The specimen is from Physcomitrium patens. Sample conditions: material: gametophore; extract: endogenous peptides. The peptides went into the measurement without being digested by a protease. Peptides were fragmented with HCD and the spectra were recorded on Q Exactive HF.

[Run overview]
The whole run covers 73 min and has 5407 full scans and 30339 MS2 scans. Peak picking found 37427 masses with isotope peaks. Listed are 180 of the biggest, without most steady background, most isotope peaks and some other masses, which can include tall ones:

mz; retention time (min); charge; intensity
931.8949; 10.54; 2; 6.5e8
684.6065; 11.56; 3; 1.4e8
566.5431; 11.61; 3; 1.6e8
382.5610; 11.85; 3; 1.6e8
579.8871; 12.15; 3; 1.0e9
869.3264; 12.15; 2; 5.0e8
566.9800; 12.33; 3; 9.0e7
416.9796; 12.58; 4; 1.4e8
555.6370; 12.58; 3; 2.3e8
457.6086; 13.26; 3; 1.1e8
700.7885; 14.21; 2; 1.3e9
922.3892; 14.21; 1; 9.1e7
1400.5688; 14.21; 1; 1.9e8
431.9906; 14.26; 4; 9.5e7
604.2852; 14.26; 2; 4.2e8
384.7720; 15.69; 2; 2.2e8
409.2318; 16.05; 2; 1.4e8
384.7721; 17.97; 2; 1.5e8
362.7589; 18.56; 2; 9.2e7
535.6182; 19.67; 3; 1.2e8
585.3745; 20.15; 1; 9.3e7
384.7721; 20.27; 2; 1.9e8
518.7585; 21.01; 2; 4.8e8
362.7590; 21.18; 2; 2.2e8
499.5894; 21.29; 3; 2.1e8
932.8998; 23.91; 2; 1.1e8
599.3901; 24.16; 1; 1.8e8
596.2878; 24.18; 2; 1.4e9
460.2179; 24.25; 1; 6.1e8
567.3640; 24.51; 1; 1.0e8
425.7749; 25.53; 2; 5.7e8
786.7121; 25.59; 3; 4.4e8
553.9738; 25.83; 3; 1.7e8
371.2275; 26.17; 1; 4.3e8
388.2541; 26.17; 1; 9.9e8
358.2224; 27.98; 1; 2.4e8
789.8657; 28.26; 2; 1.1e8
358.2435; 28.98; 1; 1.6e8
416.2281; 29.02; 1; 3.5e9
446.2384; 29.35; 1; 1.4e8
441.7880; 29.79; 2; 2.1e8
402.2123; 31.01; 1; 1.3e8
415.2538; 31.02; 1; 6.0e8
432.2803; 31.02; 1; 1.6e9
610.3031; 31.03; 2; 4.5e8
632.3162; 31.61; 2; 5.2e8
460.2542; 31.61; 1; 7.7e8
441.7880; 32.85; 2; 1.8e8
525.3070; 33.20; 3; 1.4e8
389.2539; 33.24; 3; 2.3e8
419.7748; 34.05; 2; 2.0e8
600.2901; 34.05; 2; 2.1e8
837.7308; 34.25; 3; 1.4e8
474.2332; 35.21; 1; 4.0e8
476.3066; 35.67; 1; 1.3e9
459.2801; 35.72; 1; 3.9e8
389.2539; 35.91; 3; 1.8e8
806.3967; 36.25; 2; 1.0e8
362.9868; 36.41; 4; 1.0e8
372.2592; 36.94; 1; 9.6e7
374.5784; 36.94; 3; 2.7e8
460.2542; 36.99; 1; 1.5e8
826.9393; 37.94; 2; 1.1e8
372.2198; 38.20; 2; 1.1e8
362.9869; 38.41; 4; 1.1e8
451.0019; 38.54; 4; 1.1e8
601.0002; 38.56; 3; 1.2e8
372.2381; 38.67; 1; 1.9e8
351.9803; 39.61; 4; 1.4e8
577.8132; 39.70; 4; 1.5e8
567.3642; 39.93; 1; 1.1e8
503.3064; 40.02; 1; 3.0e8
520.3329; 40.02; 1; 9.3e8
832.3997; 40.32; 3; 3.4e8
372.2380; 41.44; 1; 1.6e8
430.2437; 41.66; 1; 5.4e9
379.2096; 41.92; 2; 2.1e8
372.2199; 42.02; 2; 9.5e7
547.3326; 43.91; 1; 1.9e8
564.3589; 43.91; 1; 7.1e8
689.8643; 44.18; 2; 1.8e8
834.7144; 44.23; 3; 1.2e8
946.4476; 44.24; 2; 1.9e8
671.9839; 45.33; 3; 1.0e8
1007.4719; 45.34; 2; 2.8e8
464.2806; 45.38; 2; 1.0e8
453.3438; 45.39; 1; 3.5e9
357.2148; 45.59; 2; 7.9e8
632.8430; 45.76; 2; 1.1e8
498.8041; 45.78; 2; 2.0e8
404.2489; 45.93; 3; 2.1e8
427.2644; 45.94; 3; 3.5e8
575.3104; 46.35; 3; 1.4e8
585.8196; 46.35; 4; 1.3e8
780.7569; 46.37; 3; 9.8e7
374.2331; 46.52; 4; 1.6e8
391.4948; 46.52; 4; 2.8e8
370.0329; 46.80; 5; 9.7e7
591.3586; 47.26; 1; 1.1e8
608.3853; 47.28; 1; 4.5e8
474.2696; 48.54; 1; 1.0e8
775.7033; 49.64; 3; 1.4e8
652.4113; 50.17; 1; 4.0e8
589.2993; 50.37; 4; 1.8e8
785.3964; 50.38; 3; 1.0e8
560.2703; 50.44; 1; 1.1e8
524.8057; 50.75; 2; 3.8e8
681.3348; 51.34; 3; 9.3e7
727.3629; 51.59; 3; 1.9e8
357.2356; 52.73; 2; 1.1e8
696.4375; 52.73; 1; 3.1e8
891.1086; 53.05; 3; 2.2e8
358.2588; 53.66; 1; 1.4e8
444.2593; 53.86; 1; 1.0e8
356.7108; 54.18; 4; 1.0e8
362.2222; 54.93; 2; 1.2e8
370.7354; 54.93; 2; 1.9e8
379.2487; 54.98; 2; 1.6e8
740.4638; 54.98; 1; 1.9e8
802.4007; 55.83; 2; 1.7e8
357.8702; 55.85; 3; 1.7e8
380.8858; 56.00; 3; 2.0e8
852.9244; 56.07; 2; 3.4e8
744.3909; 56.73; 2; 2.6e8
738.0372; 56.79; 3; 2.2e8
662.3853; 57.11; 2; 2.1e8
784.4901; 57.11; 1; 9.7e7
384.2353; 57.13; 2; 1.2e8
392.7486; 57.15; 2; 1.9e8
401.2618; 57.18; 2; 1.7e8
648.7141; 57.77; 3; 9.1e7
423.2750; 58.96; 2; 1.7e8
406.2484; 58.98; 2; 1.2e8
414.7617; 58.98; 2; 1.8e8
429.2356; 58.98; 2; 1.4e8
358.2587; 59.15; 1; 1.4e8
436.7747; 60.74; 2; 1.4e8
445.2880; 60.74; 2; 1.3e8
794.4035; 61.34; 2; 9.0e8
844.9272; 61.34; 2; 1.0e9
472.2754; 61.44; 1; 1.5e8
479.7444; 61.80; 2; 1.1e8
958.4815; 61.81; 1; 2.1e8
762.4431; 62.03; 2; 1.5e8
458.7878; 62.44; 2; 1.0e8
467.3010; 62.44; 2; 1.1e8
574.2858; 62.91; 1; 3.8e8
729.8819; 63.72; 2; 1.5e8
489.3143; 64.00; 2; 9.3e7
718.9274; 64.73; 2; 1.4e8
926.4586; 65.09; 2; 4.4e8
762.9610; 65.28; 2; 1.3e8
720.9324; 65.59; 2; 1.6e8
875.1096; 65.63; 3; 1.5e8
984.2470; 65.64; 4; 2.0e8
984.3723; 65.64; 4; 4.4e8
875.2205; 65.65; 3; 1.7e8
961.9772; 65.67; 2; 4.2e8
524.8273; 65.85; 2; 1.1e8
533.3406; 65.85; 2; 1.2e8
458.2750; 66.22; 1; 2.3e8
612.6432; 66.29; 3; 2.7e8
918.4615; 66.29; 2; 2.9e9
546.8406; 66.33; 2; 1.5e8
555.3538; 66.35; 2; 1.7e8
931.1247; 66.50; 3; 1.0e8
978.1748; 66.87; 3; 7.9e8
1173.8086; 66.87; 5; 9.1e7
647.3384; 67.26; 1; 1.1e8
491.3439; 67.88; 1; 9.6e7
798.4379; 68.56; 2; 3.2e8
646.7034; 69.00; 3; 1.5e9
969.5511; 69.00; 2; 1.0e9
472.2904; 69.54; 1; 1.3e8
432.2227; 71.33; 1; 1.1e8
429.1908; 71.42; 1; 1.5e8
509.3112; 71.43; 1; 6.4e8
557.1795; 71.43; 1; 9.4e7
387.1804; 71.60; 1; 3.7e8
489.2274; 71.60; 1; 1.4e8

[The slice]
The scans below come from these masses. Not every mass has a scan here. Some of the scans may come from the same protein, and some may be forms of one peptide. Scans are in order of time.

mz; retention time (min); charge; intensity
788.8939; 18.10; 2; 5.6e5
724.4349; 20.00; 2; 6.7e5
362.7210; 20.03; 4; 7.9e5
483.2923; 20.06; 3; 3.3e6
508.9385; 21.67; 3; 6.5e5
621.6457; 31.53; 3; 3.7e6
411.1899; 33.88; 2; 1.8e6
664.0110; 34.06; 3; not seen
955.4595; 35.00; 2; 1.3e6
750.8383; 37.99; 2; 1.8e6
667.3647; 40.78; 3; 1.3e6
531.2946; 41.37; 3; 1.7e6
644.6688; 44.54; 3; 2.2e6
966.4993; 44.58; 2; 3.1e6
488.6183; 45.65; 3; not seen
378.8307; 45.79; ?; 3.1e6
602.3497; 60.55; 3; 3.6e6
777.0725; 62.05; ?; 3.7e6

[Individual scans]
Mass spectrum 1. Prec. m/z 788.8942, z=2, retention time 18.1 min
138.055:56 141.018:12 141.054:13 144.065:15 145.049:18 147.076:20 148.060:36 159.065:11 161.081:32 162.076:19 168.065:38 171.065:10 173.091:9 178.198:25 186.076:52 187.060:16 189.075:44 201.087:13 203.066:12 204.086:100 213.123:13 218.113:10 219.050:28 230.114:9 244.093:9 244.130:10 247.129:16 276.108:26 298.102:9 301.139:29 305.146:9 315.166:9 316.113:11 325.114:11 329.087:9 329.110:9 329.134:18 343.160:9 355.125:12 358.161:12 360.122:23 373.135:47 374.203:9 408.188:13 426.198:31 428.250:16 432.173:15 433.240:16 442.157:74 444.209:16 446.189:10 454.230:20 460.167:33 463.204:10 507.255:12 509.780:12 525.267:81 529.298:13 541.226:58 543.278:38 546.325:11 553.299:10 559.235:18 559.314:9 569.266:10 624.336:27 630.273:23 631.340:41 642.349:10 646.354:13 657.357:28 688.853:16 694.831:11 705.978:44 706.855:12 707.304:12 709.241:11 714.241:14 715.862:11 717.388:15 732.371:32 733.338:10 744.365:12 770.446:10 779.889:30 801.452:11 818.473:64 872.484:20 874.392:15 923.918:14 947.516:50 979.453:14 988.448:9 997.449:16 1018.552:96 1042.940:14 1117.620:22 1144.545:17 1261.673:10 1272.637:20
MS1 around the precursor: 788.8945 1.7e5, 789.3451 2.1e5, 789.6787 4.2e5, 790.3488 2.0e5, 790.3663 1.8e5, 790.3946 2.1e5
Top candidate: (+42.01)-ASDGSVAEGSKLKSAQ
Match confidence: 0.99
Other candidates: none
From: SCP2 domain-containing protein (LOC112276349, A9RMZ1)
Peak assignments:
147.076,y1+
173.091,a2+
201.087,b2+
218.113,y2+
244.130,internal GSV
298.102,b3-H2O+
305.146,y3+
315.166,internal GSVA
316.113,b3+
355.125,b4-H2O+
373.135,b4+
432.173,a5+
433.240,y4+
442.157,b5-H2O+
460.167,b5+
509.780,y10++
529.298,y5-NH3+
541.226,b6-H2O+
546.325,y5+
559.235,b6+
559.314,y11++
630.273,b7+
631.340,y13++
688.853,y14++
706.855,b15-H2O++
715.862,b15++
732.371,y15++
779.889,prec-H2O++
801.452,y8-NH3+
818.473,y8+
947.516,y9+
1018.552,y10+
1117.620,y11+
1144.545,b12+
1261.673,y13+
1272.637,b13+

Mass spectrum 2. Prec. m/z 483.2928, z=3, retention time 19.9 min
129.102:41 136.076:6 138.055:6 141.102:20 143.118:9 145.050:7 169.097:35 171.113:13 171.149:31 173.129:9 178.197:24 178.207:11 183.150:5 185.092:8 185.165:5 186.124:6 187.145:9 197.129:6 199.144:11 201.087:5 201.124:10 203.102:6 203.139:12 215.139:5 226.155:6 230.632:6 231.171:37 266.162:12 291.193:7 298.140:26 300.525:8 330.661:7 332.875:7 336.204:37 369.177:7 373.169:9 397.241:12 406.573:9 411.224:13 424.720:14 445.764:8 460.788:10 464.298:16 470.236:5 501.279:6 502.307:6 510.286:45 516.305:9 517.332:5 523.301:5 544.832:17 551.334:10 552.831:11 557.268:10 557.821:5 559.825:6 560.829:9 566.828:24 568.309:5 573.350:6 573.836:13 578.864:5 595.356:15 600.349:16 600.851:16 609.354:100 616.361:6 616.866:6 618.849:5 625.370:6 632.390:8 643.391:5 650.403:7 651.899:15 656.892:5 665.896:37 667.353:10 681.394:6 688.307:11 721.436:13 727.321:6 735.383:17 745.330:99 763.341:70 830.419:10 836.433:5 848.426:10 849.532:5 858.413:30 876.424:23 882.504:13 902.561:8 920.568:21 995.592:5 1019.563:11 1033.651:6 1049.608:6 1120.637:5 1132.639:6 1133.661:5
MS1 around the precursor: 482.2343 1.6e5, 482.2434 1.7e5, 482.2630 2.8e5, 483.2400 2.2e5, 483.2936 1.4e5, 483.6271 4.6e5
Top candidate: VVHKSVAKAPAELV
Match confidence: 0.99
Other candidates: none
From: DUF3700 domain-containing protein (LOC112290009, A0A2K1L939)
Peak assignments:
171.149,a2+
199.144,b2+
231.171,y2+
298.140,internal PAE
336.204,b3+
369.177,internal APAE
411.224,internal PAEL
460.788,b9++
464.298,b4+
544.832,b11++
551.334,b5+
600.349,b12-H2O++
600.851,b12-H2O++ isotope
609.354,b12++
616.361,y12-H2O++
616.866,y12-H2O++ isotope
625.370,y12++
632.390,b6-H2O+
650.403,b6+
656.892,b13-H2O++
665.896,b13++
721.436,b7+
849.532,b8+
902.561,b9-H2O+
920.568,b9+

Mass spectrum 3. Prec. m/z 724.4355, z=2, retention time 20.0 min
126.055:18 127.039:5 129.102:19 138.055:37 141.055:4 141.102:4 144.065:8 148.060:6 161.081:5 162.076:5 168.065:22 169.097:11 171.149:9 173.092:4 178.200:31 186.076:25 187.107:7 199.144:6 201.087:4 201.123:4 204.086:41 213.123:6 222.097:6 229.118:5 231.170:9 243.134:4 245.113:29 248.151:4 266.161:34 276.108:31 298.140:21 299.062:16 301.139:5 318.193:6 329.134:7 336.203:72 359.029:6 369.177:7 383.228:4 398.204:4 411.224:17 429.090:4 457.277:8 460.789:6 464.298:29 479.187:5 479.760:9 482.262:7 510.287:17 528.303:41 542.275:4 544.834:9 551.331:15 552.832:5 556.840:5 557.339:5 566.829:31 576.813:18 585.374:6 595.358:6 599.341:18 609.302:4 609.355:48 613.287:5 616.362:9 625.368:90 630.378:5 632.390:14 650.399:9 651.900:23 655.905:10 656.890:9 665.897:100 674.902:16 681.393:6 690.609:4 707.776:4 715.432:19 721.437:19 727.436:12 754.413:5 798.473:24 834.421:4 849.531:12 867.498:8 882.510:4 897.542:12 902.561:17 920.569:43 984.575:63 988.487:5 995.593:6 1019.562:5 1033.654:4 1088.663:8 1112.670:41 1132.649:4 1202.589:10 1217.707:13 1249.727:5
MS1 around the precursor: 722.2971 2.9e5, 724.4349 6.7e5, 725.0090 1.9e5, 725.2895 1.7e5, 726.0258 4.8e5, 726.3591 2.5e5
Same neutral mass as scan 2, in a different charge state and at about the same time. Recurring here: that scan's b8+, b9+, b9++, b11++, b12++, b13++, y2+ and y12++.
Top candidate: VVHKSVAKAPAELV
Match confidence: 0.99
Other candidates: none
From: DUF3700 domain-containing protein (LOC112290009, A0A2K1L939)
Peak assignments:
141.102,internal AP-CO
169.097,internal AP
171.149,a2+
173.092,internal AE-CO
187.107,internal SV
199.144,b2+
201.087,internal AE
231.170,y2+
243.134,internal EL
266.161,internal HK
298.140,internal PAE
318.193,b3-H2O+
336.203,b3+
369.177,internal APAE
411.224,internal PAEL
460.789,b9++
464.298,b4+
528.303,y5+
544.834,b11++
551.331,b5+
556.840,y11++
557.339,y11++ isotope
599.341,y6+
609.355,b12++
616.362,y12-H2O++
625.368,y12++
632.390,b6-H2O+
650.399,b6+
656.890,b13-H2O++
665.897,b13++
674.902,y13++
715.432,prec-H2O++
721.437,b7+
727.436,y7+
798.473,y8+
849.531,b8+
897.542,y9+
902.561,b9-H2O+
920.569,b9+
984.575,y10+
1088.663,b11+
1112.670,y11+
1217.707,b12+
1249.727,y12+

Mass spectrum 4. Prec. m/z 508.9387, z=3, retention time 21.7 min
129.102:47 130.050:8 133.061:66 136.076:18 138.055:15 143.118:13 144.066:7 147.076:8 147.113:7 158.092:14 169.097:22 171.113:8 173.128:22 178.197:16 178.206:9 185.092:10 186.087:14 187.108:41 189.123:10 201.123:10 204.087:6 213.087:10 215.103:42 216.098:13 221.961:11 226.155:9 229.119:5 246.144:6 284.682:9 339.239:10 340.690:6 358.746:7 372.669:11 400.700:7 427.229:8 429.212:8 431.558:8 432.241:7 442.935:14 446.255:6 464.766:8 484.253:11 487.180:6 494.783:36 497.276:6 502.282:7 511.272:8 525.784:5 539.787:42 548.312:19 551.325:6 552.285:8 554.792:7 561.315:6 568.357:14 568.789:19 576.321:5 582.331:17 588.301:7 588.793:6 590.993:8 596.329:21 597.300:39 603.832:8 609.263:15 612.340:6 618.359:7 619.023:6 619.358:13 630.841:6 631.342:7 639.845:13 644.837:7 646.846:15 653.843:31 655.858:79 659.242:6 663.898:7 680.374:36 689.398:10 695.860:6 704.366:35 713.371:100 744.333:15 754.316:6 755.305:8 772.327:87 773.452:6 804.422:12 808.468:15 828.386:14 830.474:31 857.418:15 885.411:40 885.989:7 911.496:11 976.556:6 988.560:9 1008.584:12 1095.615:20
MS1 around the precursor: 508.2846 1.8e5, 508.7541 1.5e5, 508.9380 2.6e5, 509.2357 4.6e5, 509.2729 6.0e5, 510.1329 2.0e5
Top candidate: VDSQSSLKPVGHGIT
Match confidence: 0.99
Other candidates: none
From: DUF3700 domain-containing protein (LOC112290009, A0A2K1L939)
Peak assignments:
187.108,a2+
215.103,b2+
339.239,internal LKP
340.690,y7++
427.229,y4+
484.253,y5+
548.312,y11++
561.315,internal PVGHGI
603.832,y12-NH3++
612.340,y12++
655.858,y13++
680.374,y7+
704.366,y14-H2O++
713.371,y14++
808.468,y8+
1008.584,y10+
1095.615,y11+

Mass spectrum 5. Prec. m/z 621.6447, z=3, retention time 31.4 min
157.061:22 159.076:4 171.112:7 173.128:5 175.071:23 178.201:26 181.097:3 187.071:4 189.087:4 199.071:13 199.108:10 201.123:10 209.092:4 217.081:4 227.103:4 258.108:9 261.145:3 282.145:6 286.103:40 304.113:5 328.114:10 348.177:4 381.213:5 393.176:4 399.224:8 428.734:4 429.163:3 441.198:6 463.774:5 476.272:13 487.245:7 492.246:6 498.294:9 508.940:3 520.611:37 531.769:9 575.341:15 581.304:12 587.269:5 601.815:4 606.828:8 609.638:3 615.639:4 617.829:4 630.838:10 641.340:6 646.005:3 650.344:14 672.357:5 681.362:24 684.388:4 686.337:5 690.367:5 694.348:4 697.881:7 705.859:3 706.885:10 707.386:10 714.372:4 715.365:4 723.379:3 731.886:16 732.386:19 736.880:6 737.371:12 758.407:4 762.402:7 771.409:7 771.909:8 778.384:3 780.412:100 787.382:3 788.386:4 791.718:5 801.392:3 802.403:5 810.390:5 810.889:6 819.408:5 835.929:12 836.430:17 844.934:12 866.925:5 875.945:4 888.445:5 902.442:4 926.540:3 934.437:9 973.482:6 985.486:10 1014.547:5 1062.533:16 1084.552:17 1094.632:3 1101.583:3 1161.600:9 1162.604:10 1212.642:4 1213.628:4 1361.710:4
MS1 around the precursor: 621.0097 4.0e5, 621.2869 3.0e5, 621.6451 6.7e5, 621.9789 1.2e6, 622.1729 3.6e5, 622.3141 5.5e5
Top candidate: SSEPTTVVKDEDVKSLE
Match confidence: 0.99
Other candidates: none
From: Uncharacterized protein (LOC112296090, A0A2K1IYQ9)
Peak assignments:
157.061,b2-H2O+
171.112,internal PT-CO
173.128,internal TV-CO
175.071,b2+
181.097,internal PT-H2O
189.087,internal SE-CO
199.071,internal SE-H2O
199.108,internal PT
201.123,internal TV
209.092,internal EP-H2O
217.081,internal SE
227.103,internal EP
261.145,y2+
286.103,b3-H2O+
304.113,b3+
348.177,y3+
399.224,internal PTTV
476.272,y4+
498.294,internal PTTVV
520.611,y14+++
531.769,y9++
575.341,y5+
581.304,y10++
615.639,prec-H2O+++
630.838,y11++
672.357,y6-H2O+
681.362,y12++
690.367,y6+
723.379,y13-NH3++
731.886,y13++
732.386,y13++ isotope
771.409,y14-H2O++
771.909,y14-H2O++ isotope
780.412,y14++
801.392,b8+
819.408,y7+
835.929,y15-H2O++
836.430,y15-H2O++ isotope
844.934,y15++
888.445,y16++
934.437,y8+
1062.533,y9+
1161.600,y10+
1162.604,y10+ isotope
1361.710,y12+

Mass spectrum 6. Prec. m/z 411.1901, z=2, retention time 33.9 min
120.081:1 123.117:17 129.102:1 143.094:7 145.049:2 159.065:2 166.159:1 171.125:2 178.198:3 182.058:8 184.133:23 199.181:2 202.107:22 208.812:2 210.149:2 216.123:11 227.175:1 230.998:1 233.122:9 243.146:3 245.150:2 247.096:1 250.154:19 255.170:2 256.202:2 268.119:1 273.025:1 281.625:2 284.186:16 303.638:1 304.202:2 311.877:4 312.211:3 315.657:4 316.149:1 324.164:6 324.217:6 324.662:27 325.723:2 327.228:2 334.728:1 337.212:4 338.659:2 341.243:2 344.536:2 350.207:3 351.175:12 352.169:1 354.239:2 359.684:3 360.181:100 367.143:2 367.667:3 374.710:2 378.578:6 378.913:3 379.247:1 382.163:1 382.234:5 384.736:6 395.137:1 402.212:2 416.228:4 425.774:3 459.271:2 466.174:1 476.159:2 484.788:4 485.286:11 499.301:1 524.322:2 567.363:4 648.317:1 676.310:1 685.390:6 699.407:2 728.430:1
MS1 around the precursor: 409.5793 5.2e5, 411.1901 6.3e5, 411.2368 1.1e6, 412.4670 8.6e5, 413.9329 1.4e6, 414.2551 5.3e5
Top candidate: not identified

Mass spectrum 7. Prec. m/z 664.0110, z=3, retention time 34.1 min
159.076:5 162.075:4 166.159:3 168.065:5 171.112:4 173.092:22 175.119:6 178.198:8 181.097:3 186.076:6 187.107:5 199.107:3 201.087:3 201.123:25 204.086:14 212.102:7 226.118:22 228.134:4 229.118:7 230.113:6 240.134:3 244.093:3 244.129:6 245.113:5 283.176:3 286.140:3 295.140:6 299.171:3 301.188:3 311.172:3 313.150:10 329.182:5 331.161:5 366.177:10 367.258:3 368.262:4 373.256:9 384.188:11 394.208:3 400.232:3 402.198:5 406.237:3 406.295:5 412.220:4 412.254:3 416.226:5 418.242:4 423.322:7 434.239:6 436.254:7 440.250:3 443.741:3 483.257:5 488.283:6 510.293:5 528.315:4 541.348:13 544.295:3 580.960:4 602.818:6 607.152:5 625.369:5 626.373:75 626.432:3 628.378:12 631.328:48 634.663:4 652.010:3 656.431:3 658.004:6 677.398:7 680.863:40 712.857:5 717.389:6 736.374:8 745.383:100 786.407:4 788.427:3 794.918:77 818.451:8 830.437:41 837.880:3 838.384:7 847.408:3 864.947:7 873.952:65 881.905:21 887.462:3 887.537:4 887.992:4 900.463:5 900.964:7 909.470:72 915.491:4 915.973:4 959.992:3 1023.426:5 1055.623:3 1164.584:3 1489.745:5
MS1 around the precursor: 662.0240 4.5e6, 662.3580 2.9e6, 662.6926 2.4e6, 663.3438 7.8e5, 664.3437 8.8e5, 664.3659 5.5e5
Top candidate: ATASAVEVGGSTISRDDVVR
Match confidence: 0.99
Other candidates: none
From: phenylalanine--tRNA ligase (LOC112282148, A0A2K1KJW6)
Peak assignments:
159.076,internal AS
171.112,internal AV
173.092,b2+
175.119,y1+
201.123,internal IS
212.102,internal ASA-H2O
226.118,b3-H2O+
229.118,internal VE
230.113,internal ASA
244.129,b3+
286.140,internal EVG
313.150,b4-H2O+
329.182,internal ASAV
331.161,b4+
373.256,y3+
384.188,b5-H2O+
402.198,b5+
483.257,b6-H2O+
488.283,y4+
602.818,y11++
631.328,y12++
658.004,prec-H2O+++
680.863,y13++
736.374,y14-H2O++
745.383,y14++
794.918,y15++
830.437,y16++
864.947,y17-H2O++
873.952,y17++
900.463,y18-H2O++
900.964,y18-NH3++
909.470,y18++
959.992,y19++

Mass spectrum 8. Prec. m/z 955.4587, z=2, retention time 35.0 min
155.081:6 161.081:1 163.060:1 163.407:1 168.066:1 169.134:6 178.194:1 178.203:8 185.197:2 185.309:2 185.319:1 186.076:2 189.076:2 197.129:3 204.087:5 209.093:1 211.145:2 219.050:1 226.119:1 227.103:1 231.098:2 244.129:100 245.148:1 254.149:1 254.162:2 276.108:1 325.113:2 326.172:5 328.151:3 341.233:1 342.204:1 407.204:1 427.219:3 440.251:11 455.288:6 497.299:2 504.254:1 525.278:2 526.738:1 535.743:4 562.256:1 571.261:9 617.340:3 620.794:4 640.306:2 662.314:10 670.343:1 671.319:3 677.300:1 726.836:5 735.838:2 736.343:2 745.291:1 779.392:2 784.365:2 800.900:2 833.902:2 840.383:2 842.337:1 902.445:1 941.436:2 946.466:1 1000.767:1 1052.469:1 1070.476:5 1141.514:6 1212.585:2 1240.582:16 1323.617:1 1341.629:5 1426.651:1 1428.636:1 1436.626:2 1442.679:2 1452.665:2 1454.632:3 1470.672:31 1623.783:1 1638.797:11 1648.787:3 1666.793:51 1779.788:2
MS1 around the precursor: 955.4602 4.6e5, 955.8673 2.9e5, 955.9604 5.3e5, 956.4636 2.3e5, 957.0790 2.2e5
Top candidate: RPVGDDAETEAVTEPVPGA
Match confidence: 0.99
Other candidates: none
From: Small ribosomal subunit protein eS1 (LOC112275360, A9SLV9)
Peak assignments:
155.081,internal PG
169.134,internal PV-CO
197.129,internal PV
209.093,internal EP-H2O
226.119,y3-H2O+
227.103,internal EP
231.098,internal ET
244.129,y3+
254.149,internal PVG
254.162,b2+
326.172,internal EPV
328.151,internal TEP
427.219,internal VTEP
440.251,y5+
525.278,b5+
526.738,b10-H2O++
535.743,b10++
562.256,b11-H2O++
571.261,b11++
620.794,b12++
640.306,b6+
662.314,b13-H2O++
670.343,y7+
671.319,b13++
726.836,b14-H2O++
735.838,b14++
736.343,b14++ isotope
784.365,b15++
833.902,b16++
840.383,b8+
941.436,b9+
1052.469,b10-H2O+
1070.476,b10+
1141.514,b11+
1212.585,a12+
1240.582,b12+
1323.617,b13-H2O+
1341.629,b13+
1442.679,a14+
1452.665,b14-H2O+
1470.672,b14+
1638.797,a16+
1648.787,b16-H2O+
1666.793,b16+

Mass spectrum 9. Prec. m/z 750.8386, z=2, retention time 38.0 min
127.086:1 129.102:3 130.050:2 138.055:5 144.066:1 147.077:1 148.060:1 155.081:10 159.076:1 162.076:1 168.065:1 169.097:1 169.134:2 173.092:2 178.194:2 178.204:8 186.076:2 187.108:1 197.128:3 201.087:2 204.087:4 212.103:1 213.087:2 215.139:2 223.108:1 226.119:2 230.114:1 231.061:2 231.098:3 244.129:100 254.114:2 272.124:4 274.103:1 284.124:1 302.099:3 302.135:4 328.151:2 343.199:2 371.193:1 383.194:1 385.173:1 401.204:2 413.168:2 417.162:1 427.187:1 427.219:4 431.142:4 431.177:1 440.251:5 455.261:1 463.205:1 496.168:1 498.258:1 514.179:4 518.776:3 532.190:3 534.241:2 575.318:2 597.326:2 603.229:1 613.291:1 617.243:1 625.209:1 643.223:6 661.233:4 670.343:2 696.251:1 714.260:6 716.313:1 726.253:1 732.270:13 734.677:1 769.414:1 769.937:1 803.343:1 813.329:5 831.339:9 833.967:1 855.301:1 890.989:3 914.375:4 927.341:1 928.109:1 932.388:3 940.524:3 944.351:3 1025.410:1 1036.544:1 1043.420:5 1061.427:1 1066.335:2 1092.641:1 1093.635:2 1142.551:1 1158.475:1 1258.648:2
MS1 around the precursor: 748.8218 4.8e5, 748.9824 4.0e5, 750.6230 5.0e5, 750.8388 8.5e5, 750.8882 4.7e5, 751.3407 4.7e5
Against scan 8, this peptide measures about 409.24 Da lighter. Shared peaks include that scan's y3+, y5+ and y7+. Moved by the same mass: that scan's b6+ to 231.061 (b2+ here), b8+ to 431.142 (b4+ here), b9+ to 532.190 (b5+ here), b10+ to 661.233 (b6+ here), b11+ to 732.270 (b7+ here).
Top candidate: DDAETEAVTEPVPGA
Match confidence: 0.99
Other candidates: none
From: Small ribosomal subunit protein eS1 (LOC112275360, A9SLV9)
Peak assignments:
127.086,internal PG-CO
147.077,y2+
155.081,internal PG
169.134,internal PV-CO
173.092,internal AE-CO
197.128,internal PV
201.087,internal AE
213.087,internal ET-H2O
226.119,y3-H2O+
231.061,b2+
231.098,internal ET
244.129,y3+
274.103,a3+
284.124,internal AET-H2O
302.099,b3+
302.135,internal AET
328.151,internal TEP
343.199,y4+
401.204,internal TEAV
417.162,internal DAET
427.219,internal VTEP
431.142,b4+
431.177,internal AETE
440.251,y5+
514.179,b5-H2O+
532.190,b5+
643.223,b6-H2O+
661.233,b6+
670.343,y7+
714.260,b7-H2O+
732.270,b7+
769.414,y8+
803.343,a8+
813.329,b8-H2O+
831.339,b8+
914.375,b9-H2O+
932.388,b9+
1043.420,b10-H2O+
1061.427,b10+
1158.475,b11+

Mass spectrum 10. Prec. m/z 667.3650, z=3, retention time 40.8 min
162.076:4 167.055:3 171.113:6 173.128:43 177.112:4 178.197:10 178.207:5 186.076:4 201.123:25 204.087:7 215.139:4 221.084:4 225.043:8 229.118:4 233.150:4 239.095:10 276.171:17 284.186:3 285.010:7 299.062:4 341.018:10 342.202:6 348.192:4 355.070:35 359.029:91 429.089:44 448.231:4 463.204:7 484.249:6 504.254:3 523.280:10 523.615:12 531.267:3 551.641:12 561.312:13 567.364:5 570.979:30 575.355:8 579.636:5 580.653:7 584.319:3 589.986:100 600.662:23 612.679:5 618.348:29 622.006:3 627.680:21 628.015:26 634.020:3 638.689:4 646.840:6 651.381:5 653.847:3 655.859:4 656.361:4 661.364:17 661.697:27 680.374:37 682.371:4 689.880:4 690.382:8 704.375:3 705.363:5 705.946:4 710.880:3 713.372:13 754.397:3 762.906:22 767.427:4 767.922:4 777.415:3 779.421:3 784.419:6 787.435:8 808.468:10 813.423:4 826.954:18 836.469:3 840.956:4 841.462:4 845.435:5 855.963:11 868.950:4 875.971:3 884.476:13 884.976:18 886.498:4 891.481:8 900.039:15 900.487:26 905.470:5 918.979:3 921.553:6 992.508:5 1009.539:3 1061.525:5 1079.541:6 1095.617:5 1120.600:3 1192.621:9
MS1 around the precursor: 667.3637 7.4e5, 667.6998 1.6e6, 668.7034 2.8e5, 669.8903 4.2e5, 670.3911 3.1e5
Relative to scan 4, the neutral mass is about 475.28 Da heavier. Recurring here: scan 4's y5+, y7+, y8+, y11+, y13++ and y14++. Moved by the same mass: that scan's b2+ to 690.382 (b6+ here).
Top candidate: SIFKVDSQSSLKPVGHGIT
Match confidence: 0.99
Other candidates: none
From: DUF3700 domain-containing protein (LOC112290009, A0A2K1L939)
Peak assignments:
173.128,a2+
201.123,b2+
215.139,y2-H2O+
233.150,y2+
348.192,b3+
448.231,internal PVGHG
484.249,y5+
531.267,b10-H2O++
551.641,y16+++
561.312,internal PVGHGI
575.355,b5+
600.662,y17+++
655.859,y13++
656.361,y13++ isotope
661.364,prec-H2O+++
661.697,prec-NH3+++
680.374,y7+
690.382,b6+
713.372,y14++
754.397,y15-NH3++
762.906,y15++
777.415,b7+
787.435,b15++
808.468,y8+
826.954,y16++
855.963,b16++
884.476,b17++
884.976,b17++ isotope
891.481,y17-H2O++
900.487,y17++
905.470,b8+
921.553,y9+
992.508,b9+
1061.525,b10-H2O+
1079.541,b10+
1095.617,y11+
1192.621,b11+

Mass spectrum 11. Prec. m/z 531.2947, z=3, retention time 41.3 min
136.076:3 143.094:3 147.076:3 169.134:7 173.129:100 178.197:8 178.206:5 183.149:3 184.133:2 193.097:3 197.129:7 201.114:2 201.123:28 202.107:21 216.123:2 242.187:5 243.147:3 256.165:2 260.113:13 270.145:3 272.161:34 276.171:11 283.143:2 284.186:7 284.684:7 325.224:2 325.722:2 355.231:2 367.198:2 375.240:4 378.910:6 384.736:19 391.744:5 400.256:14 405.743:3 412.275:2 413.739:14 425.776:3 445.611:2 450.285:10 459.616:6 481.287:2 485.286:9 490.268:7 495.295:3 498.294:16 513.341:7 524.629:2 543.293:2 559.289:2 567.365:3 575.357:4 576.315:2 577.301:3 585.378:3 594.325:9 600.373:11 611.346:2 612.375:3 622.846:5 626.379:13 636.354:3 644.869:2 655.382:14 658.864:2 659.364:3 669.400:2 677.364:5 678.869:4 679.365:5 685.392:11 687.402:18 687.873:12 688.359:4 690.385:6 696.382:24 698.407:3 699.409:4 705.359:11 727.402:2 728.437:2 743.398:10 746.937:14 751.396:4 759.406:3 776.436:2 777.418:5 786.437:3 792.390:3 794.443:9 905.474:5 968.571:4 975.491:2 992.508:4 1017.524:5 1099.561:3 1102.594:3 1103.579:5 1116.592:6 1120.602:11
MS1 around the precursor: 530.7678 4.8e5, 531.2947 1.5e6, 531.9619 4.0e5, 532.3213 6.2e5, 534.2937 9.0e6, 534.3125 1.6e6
Compared with scan 10, the neutral mass is about 408.21 Da lighter. The peaks in common include that scan's b2+, b5+, b6+, b7+, b8+ and b9+. Moved by the same mass, divided by the ion's charge: scan 10's y7+ to 272.161 (y3+ here), y8+ to 400.256 (y4+ here), y9+ to 513.341 (y5+ here), y11+ to 687.402 (y7+ here), y16++ to 622.846 (y12++ here).
Top candidate: SIFKVDSQSSLKPVG
Match confidence: 0.99
Other candidates: none
From: DUF3700 domain-containing protein (LOC112290009, A0A2K1L939)
Peak assignments:
169.134,internal PV-CO
173.129,a2+
197.129,internal PV
201.123,b2+
242.187,internal LK
272.161,y3+
276.171,internal FK
325.224,internal KPV
375.240,internal FKV
400.256,y4+
490.268,internal FKVD
513.341,y5+
575.357,b5+
600.373,y6+
622.846,y12++
669.400,y7-H2O+
687.402,y7+
687.873,y13-NH3++
690.385,b6+
696.382,y13++
759.406,b7-H2O+
777.418,b7+
905.474,b8+
992.508,b9+
1017.524,y10+
1099.561,y11-NH3+
1116.592,y11+

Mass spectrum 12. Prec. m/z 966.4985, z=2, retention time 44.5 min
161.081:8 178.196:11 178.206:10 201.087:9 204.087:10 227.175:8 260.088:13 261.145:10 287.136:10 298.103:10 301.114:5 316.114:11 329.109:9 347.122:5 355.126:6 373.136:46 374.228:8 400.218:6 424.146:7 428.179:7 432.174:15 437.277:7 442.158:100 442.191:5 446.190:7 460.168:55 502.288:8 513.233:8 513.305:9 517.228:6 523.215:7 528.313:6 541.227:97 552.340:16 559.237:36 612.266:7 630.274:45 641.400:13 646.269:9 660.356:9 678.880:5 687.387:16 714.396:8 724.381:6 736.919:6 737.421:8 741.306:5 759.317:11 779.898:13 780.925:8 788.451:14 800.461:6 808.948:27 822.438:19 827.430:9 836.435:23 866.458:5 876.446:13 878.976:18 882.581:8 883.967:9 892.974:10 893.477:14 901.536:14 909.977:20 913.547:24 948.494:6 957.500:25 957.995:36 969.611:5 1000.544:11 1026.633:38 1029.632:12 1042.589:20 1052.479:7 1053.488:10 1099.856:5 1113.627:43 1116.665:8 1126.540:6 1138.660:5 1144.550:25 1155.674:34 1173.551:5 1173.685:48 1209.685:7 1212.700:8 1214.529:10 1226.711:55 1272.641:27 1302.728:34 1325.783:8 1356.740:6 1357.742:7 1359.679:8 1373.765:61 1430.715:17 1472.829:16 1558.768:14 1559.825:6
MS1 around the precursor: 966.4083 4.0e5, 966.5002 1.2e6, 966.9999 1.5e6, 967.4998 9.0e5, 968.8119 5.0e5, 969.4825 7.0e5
Relative to scan 1, the neutral mass is about 355.21 Da heavier. The peaks in common include that scan's b2+, b3+, b4+, b5+, b6+, b7+, b12+ and b13+. Shifted by that mass: that scan's y1+ to 502.288 (y4+ here), y3+ to 660.356 (y6+ here), y4+ to 788.451 (y7+ here), y5+ to 901.536 (y8+ here), y8+ to 1173.685 (y11+ here).
Top candidate: (+42.01)-ASDGSVAEGSKLKSAQLLE
Match confidence: 0.99
Other candidates: none
From: SCP2 domain-containing protein (LOC112276349, A9RMZ1)
Peak assignments:
201.087,b2+
227.175,internal LL
260.088,internal SDG
261.145,y2+
287.136,internal SAQ
298.103,b3-H2O+
316.114,b3+
347.122,internal SDGS
355.126,b4-H2O+
373.136,b4+
374.228,y3+
400.218,internal SAQL
432.174,a5+
442.158,b5-H2O+
460.168,b5+
502.288,y4+
541.227,b6-H2O+
559.237,b6+
612.266,b7-H2O+
630.274,b7+
660.356,y6+
687.387,y13++
736.919,y14++
737.421,y14++ isotope
741.306,b8-H2O+
759.317,b8+
779.898,b16++
788.451,y7+
808.948,y16++
827.430,b17-H2O++
836.435,b17++
866.458,y17++
883.967,b18-H2O++
892.974,b18++
893.477,b18++ isotope
901.536,y8+
909.977,y18++
957.500,prec-H2O++
957.995,prec-NH3++
1029.632,y9+
1116.665,y10+
1126.540,b12-H2O+
1144.550,b12+
1155.674,y11-H2O+
1173.685,y11+
1272.641,b13+
1302.728,y12+
1356.740,y13-NH3+
1357.742,y13-NH3+ isotope
1359.679,b14+
1373.765,y13+
1430.715,b15+
1472.829,y14+
1558.768,b16+

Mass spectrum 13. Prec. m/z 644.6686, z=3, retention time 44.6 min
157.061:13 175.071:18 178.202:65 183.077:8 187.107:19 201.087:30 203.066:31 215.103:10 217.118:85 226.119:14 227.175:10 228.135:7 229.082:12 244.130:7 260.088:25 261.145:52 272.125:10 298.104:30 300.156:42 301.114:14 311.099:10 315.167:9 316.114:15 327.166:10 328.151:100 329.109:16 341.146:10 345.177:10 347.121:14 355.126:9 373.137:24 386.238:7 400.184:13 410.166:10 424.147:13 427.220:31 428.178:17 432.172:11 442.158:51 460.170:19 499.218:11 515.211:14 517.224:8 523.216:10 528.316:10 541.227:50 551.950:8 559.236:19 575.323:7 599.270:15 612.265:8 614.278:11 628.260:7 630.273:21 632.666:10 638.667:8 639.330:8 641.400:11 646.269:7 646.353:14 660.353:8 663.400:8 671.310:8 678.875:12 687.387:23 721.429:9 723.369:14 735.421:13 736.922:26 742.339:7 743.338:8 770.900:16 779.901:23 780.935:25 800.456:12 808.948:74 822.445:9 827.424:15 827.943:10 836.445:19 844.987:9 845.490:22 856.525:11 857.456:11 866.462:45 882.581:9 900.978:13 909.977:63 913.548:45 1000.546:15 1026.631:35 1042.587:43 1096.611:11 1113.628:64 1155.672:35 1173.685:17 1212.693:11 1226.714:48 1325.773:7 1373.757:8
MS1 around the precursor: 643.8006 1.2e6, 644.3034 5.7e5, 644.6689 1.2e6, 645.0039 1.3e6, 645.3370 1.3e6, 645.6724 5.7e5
Same neutral mass as scan 12, at another charge and at about the same time. Recurring here: that scan's y6+, y11+, y13+, y13++, y14++, y16++, y17++ and y18++.
Top candidate: (+42.01)-ASDGSVAEGSKLKSAQLLE
Match confidence: 0.99
Other candidates: none
From: SCP2 domain-containing protein (LOC112276349, A9RMZ1)
Peak assignments:
183.077,b2-H2O+
201.087,b2+
226.119,internal GSV-H2O
244.130,internal GSV
260.088,internal SDG
261.145,y2+
298.104,b3-H2O+
300.156,internal VAE
315.167,internal GSVA
316.114,b3+
347.121,internal SDGS
355.126,b4-H2O+
373.137,b4+
386.238,internal GSKL
432.172,a5+
442.158,b5-H2O+
460.170,b5+
541.227,b6-H2O+
559.236,b6+
612.265,b7-H2O+
630.273,b7+
638.667,prec-H2O+++
660.353,y6+
678.875,y13-NH3++
687.387,y13++
736.922,y14++
808.948,y16++
827.424,b17-H2O++
857.456,y17-H2O++
866.462,y17++
900.978,y18-H2O++
909.977,y18++
1155.672,y11-H2O+
1173.685,y11+
1373.757,y13+

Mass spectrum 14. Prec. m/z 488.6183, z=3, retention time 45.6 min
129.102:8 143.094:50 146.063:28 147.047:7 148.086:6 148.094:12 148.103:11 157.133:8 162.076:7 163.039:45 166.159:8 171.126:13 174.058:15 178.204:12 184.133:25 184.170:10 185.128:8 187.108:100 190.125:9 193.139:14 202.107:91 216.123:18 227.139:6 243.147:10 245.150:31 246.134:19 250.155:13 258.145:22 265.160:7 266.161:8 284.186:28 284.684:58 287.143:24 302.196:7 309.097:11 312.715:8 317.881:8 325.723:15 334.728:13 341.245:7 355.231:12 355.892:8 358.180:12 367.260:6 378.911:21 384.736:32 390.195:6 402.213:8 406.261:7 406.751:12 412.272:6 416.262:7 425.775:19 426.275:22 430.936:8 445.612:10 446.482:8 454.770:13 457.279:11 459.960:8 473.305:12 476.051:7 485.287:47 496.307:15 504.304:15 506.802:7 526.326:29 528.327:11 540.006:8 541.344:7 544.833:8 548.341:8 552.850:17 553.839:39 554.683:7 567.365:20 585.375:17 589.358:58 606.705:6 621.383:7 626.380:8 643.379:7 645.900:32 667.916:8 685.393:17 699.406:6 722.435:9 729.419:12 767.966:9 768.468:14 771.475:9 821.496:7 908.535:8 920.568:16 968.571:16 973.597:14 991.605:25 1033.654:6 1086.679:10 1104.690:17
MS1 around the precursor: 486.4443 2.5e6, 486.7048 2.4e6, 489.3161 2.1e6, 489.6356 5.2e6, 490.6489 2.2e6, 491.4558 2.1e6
Top candidate: (+42.01)-MLAVVHKSVAKAPA
Match confidence: 0.99
Other candidates: none
From: DUF3700 domain-containing protein (LOC112290009, A0A2K1L939)
Peak assignments:
146.063,a1+
174.058,b1+
187.108,y2+
258.145,y3+
287.143,b2+
358.180,b3+
430.936,y13+++
454.770,y9++
457.279,y5+
504.304,y10++
544.833,y11-H2O++
553.839,y11++
589.358,y12++
643.379,y7+
645.900,y13++
771.475,y8+
908.535,y9+

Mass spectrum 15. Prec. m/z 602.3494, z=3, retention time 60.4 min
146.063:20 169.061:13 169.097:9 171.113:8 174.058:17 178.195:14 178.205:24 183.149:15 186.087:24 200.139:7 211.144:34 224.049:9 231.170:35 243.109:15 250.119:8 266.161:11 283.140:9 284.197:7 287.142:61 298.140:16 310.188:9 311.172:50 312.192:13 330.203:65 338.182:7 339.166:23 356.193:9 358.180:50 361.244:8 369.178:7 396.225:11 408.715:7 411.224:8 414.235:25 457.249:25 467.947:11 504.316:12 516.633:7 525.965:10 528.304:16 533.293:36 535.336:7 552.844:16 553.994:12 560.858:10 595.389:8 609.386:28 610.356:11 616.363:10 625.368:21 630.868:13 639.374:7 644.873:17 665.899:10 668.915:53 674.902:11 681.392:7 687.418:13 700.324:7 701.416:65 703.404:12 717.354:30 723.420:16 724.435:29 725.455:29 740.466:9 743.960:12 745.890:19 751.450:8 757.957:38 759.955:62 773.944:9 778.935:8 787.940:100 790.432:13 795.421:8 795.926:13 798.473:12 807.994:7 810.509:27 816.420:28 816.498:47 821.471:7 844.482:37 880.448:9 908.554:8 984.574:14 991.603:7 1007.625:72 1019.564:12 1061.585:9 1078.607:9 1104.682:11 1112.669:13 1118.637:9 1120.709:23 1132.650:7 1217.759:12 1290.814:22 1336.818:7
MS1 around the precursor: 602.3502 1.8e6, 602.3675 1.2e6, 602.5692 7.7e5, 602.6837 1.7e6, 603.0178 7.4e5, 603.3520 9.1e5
Relative to scan 14, the neutral mass is about 341.19 Da heavier. The peaks in common include scan 14's b1+, b2+ and b3+. Shifted by that mass, divided by the ion's charge: that scan's y2+ to 528.304 (y5+ here), y5+ to 798.473 (y8+ here), y7+ to 984.574 (y10+ here), y8+ to 1112.669 (y11+ here), y9++ to 625.368 (y12++ here).
Top candidate: (+42.01)-MLAVVHKSVAKAPAELV
Match confidence: 0.99
Other candidates: none
From: DUF3700 domain-containing protein (LOC112290009, A0A2K1L939)
Peak assignments:
146.063,a1+
174.058,b1+
231.170,y2+
284.197,internal LAV
287.142,b2+
298.140,internal PAE
358.180,b3+
369.178,internal APAE
411.224,internal PAEL
457.249,b4+
528.304,y5+
616.363,y12-H2O++
625.368,y12++
639.374,b12++
665.899,y13-H2O++
674.902,y13++
723.420,b14++
724.435,y14++
759.955,y15++
778.935,b15-H2O++
787.940,b15++
798.473,y8+
816.498,y16++
821.471,b7+
844.482,b16++
984.574,y10+
1061.585,b10-NH3+
1078.607,b10+
1112.669,y11+
Likely interfering peptide: ANGILPGIKVDKGLVPLT/3 at m/z 602.37, with b2+ 186.087, b3+ 243.109, y3+ 330.203, b4+ 356.193, y13+ 1336.818

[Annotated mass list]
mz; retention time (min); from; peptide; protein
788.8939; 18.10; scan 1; (+42.01)-ASDGSVAEGSKLKSAQ; SCP2 domain-containing protein (A9RMZ1)
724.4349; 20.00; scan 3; VVHKSVAKAPAELV; DUF3700 domain-containing protein (A0A2K1L939)
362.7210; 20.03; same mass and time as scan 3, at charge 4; VVHKSVAKAPAELV; DUF3700 domain-containing protein (A0A2K1L939)
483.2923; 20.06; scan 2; VVHKSVAKAPAELV; DUF3700 domain-containing protein (A0A2K1L939)
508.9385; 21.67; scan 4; VDSQSSLKPVGHGIT; DUF3700 domain-containing protein (A0A2K1L939)
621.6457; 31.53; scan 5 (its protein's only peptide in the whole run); SSEPTTVVKDEDVKSLE; Uncharacterized protein (A0A2K1IYQ9) (rests on one peptide)
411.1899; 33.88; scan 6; no label; -
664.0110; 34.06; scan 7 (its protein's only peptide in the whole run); ATASAVEVGGSTISRDDVVR; phenylalanine--tRNA ligase (A0A2K1KJW6) (rests on one peptide)
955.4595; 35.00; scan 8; RPVGDDAETEAVTEPVPGA; Small ribosomal subunit protein eS1 (A9SLV9)
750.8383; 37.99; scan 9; DDAETEAVTEPVPGA; Small ribosomal subunit protein eS1 (A9SLV9)
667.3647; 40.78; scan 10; SIFKVDSQSSLKPVGHGIT; DUF3700 domain-containing protein (A0A2K1L939)
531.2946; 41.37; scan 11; SIFKVDSQSSLKPVG; DUF3700 domain-containing protein (A0A2K1L939)
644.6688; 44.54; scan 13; (+42.01)-ASDGSVAEGSKLKSAQLLE; SCP2 domain-containing protein (A9RMZ1)
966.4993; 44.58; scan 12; (+42.01)-ASDGSVAEGSKLKSAQLLE; SCP2 domain-containing protein (A9RMZ1)
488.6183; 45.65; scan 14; (+42.01)-MLAVVHKSVAKAPA; DUF3700 domain-containing protein (A0A2K1L939)
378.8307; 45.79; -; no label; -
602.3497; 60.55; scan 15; (+42.01)-MLAVVHKSVAKAPAELV; DUF3700 domain-containing protein (A0A2K1L939)
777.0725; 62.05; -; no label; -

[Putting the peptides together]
- Scans 1, 12 and 13: 2 peptides of SCP2 domain-containing protein (LOC112276349, A9RMZ1). These scans cover residues 2-20 of its 129 residues.
- Scans 2, 3, 4, 10, 11, 14 and 15: 6 peptides of DUF3700 domain-containing protein (LOC112290009, A0A2K1L939). These scans cover residues 1-17 and 222-240 of its 250 residues.
- Scans 8 and 9: 2 peptides of Small ribosomal subunit protein eS1 (LOC112275360, A9SLV9). These scans cover residues 245-263 of its 263 residues.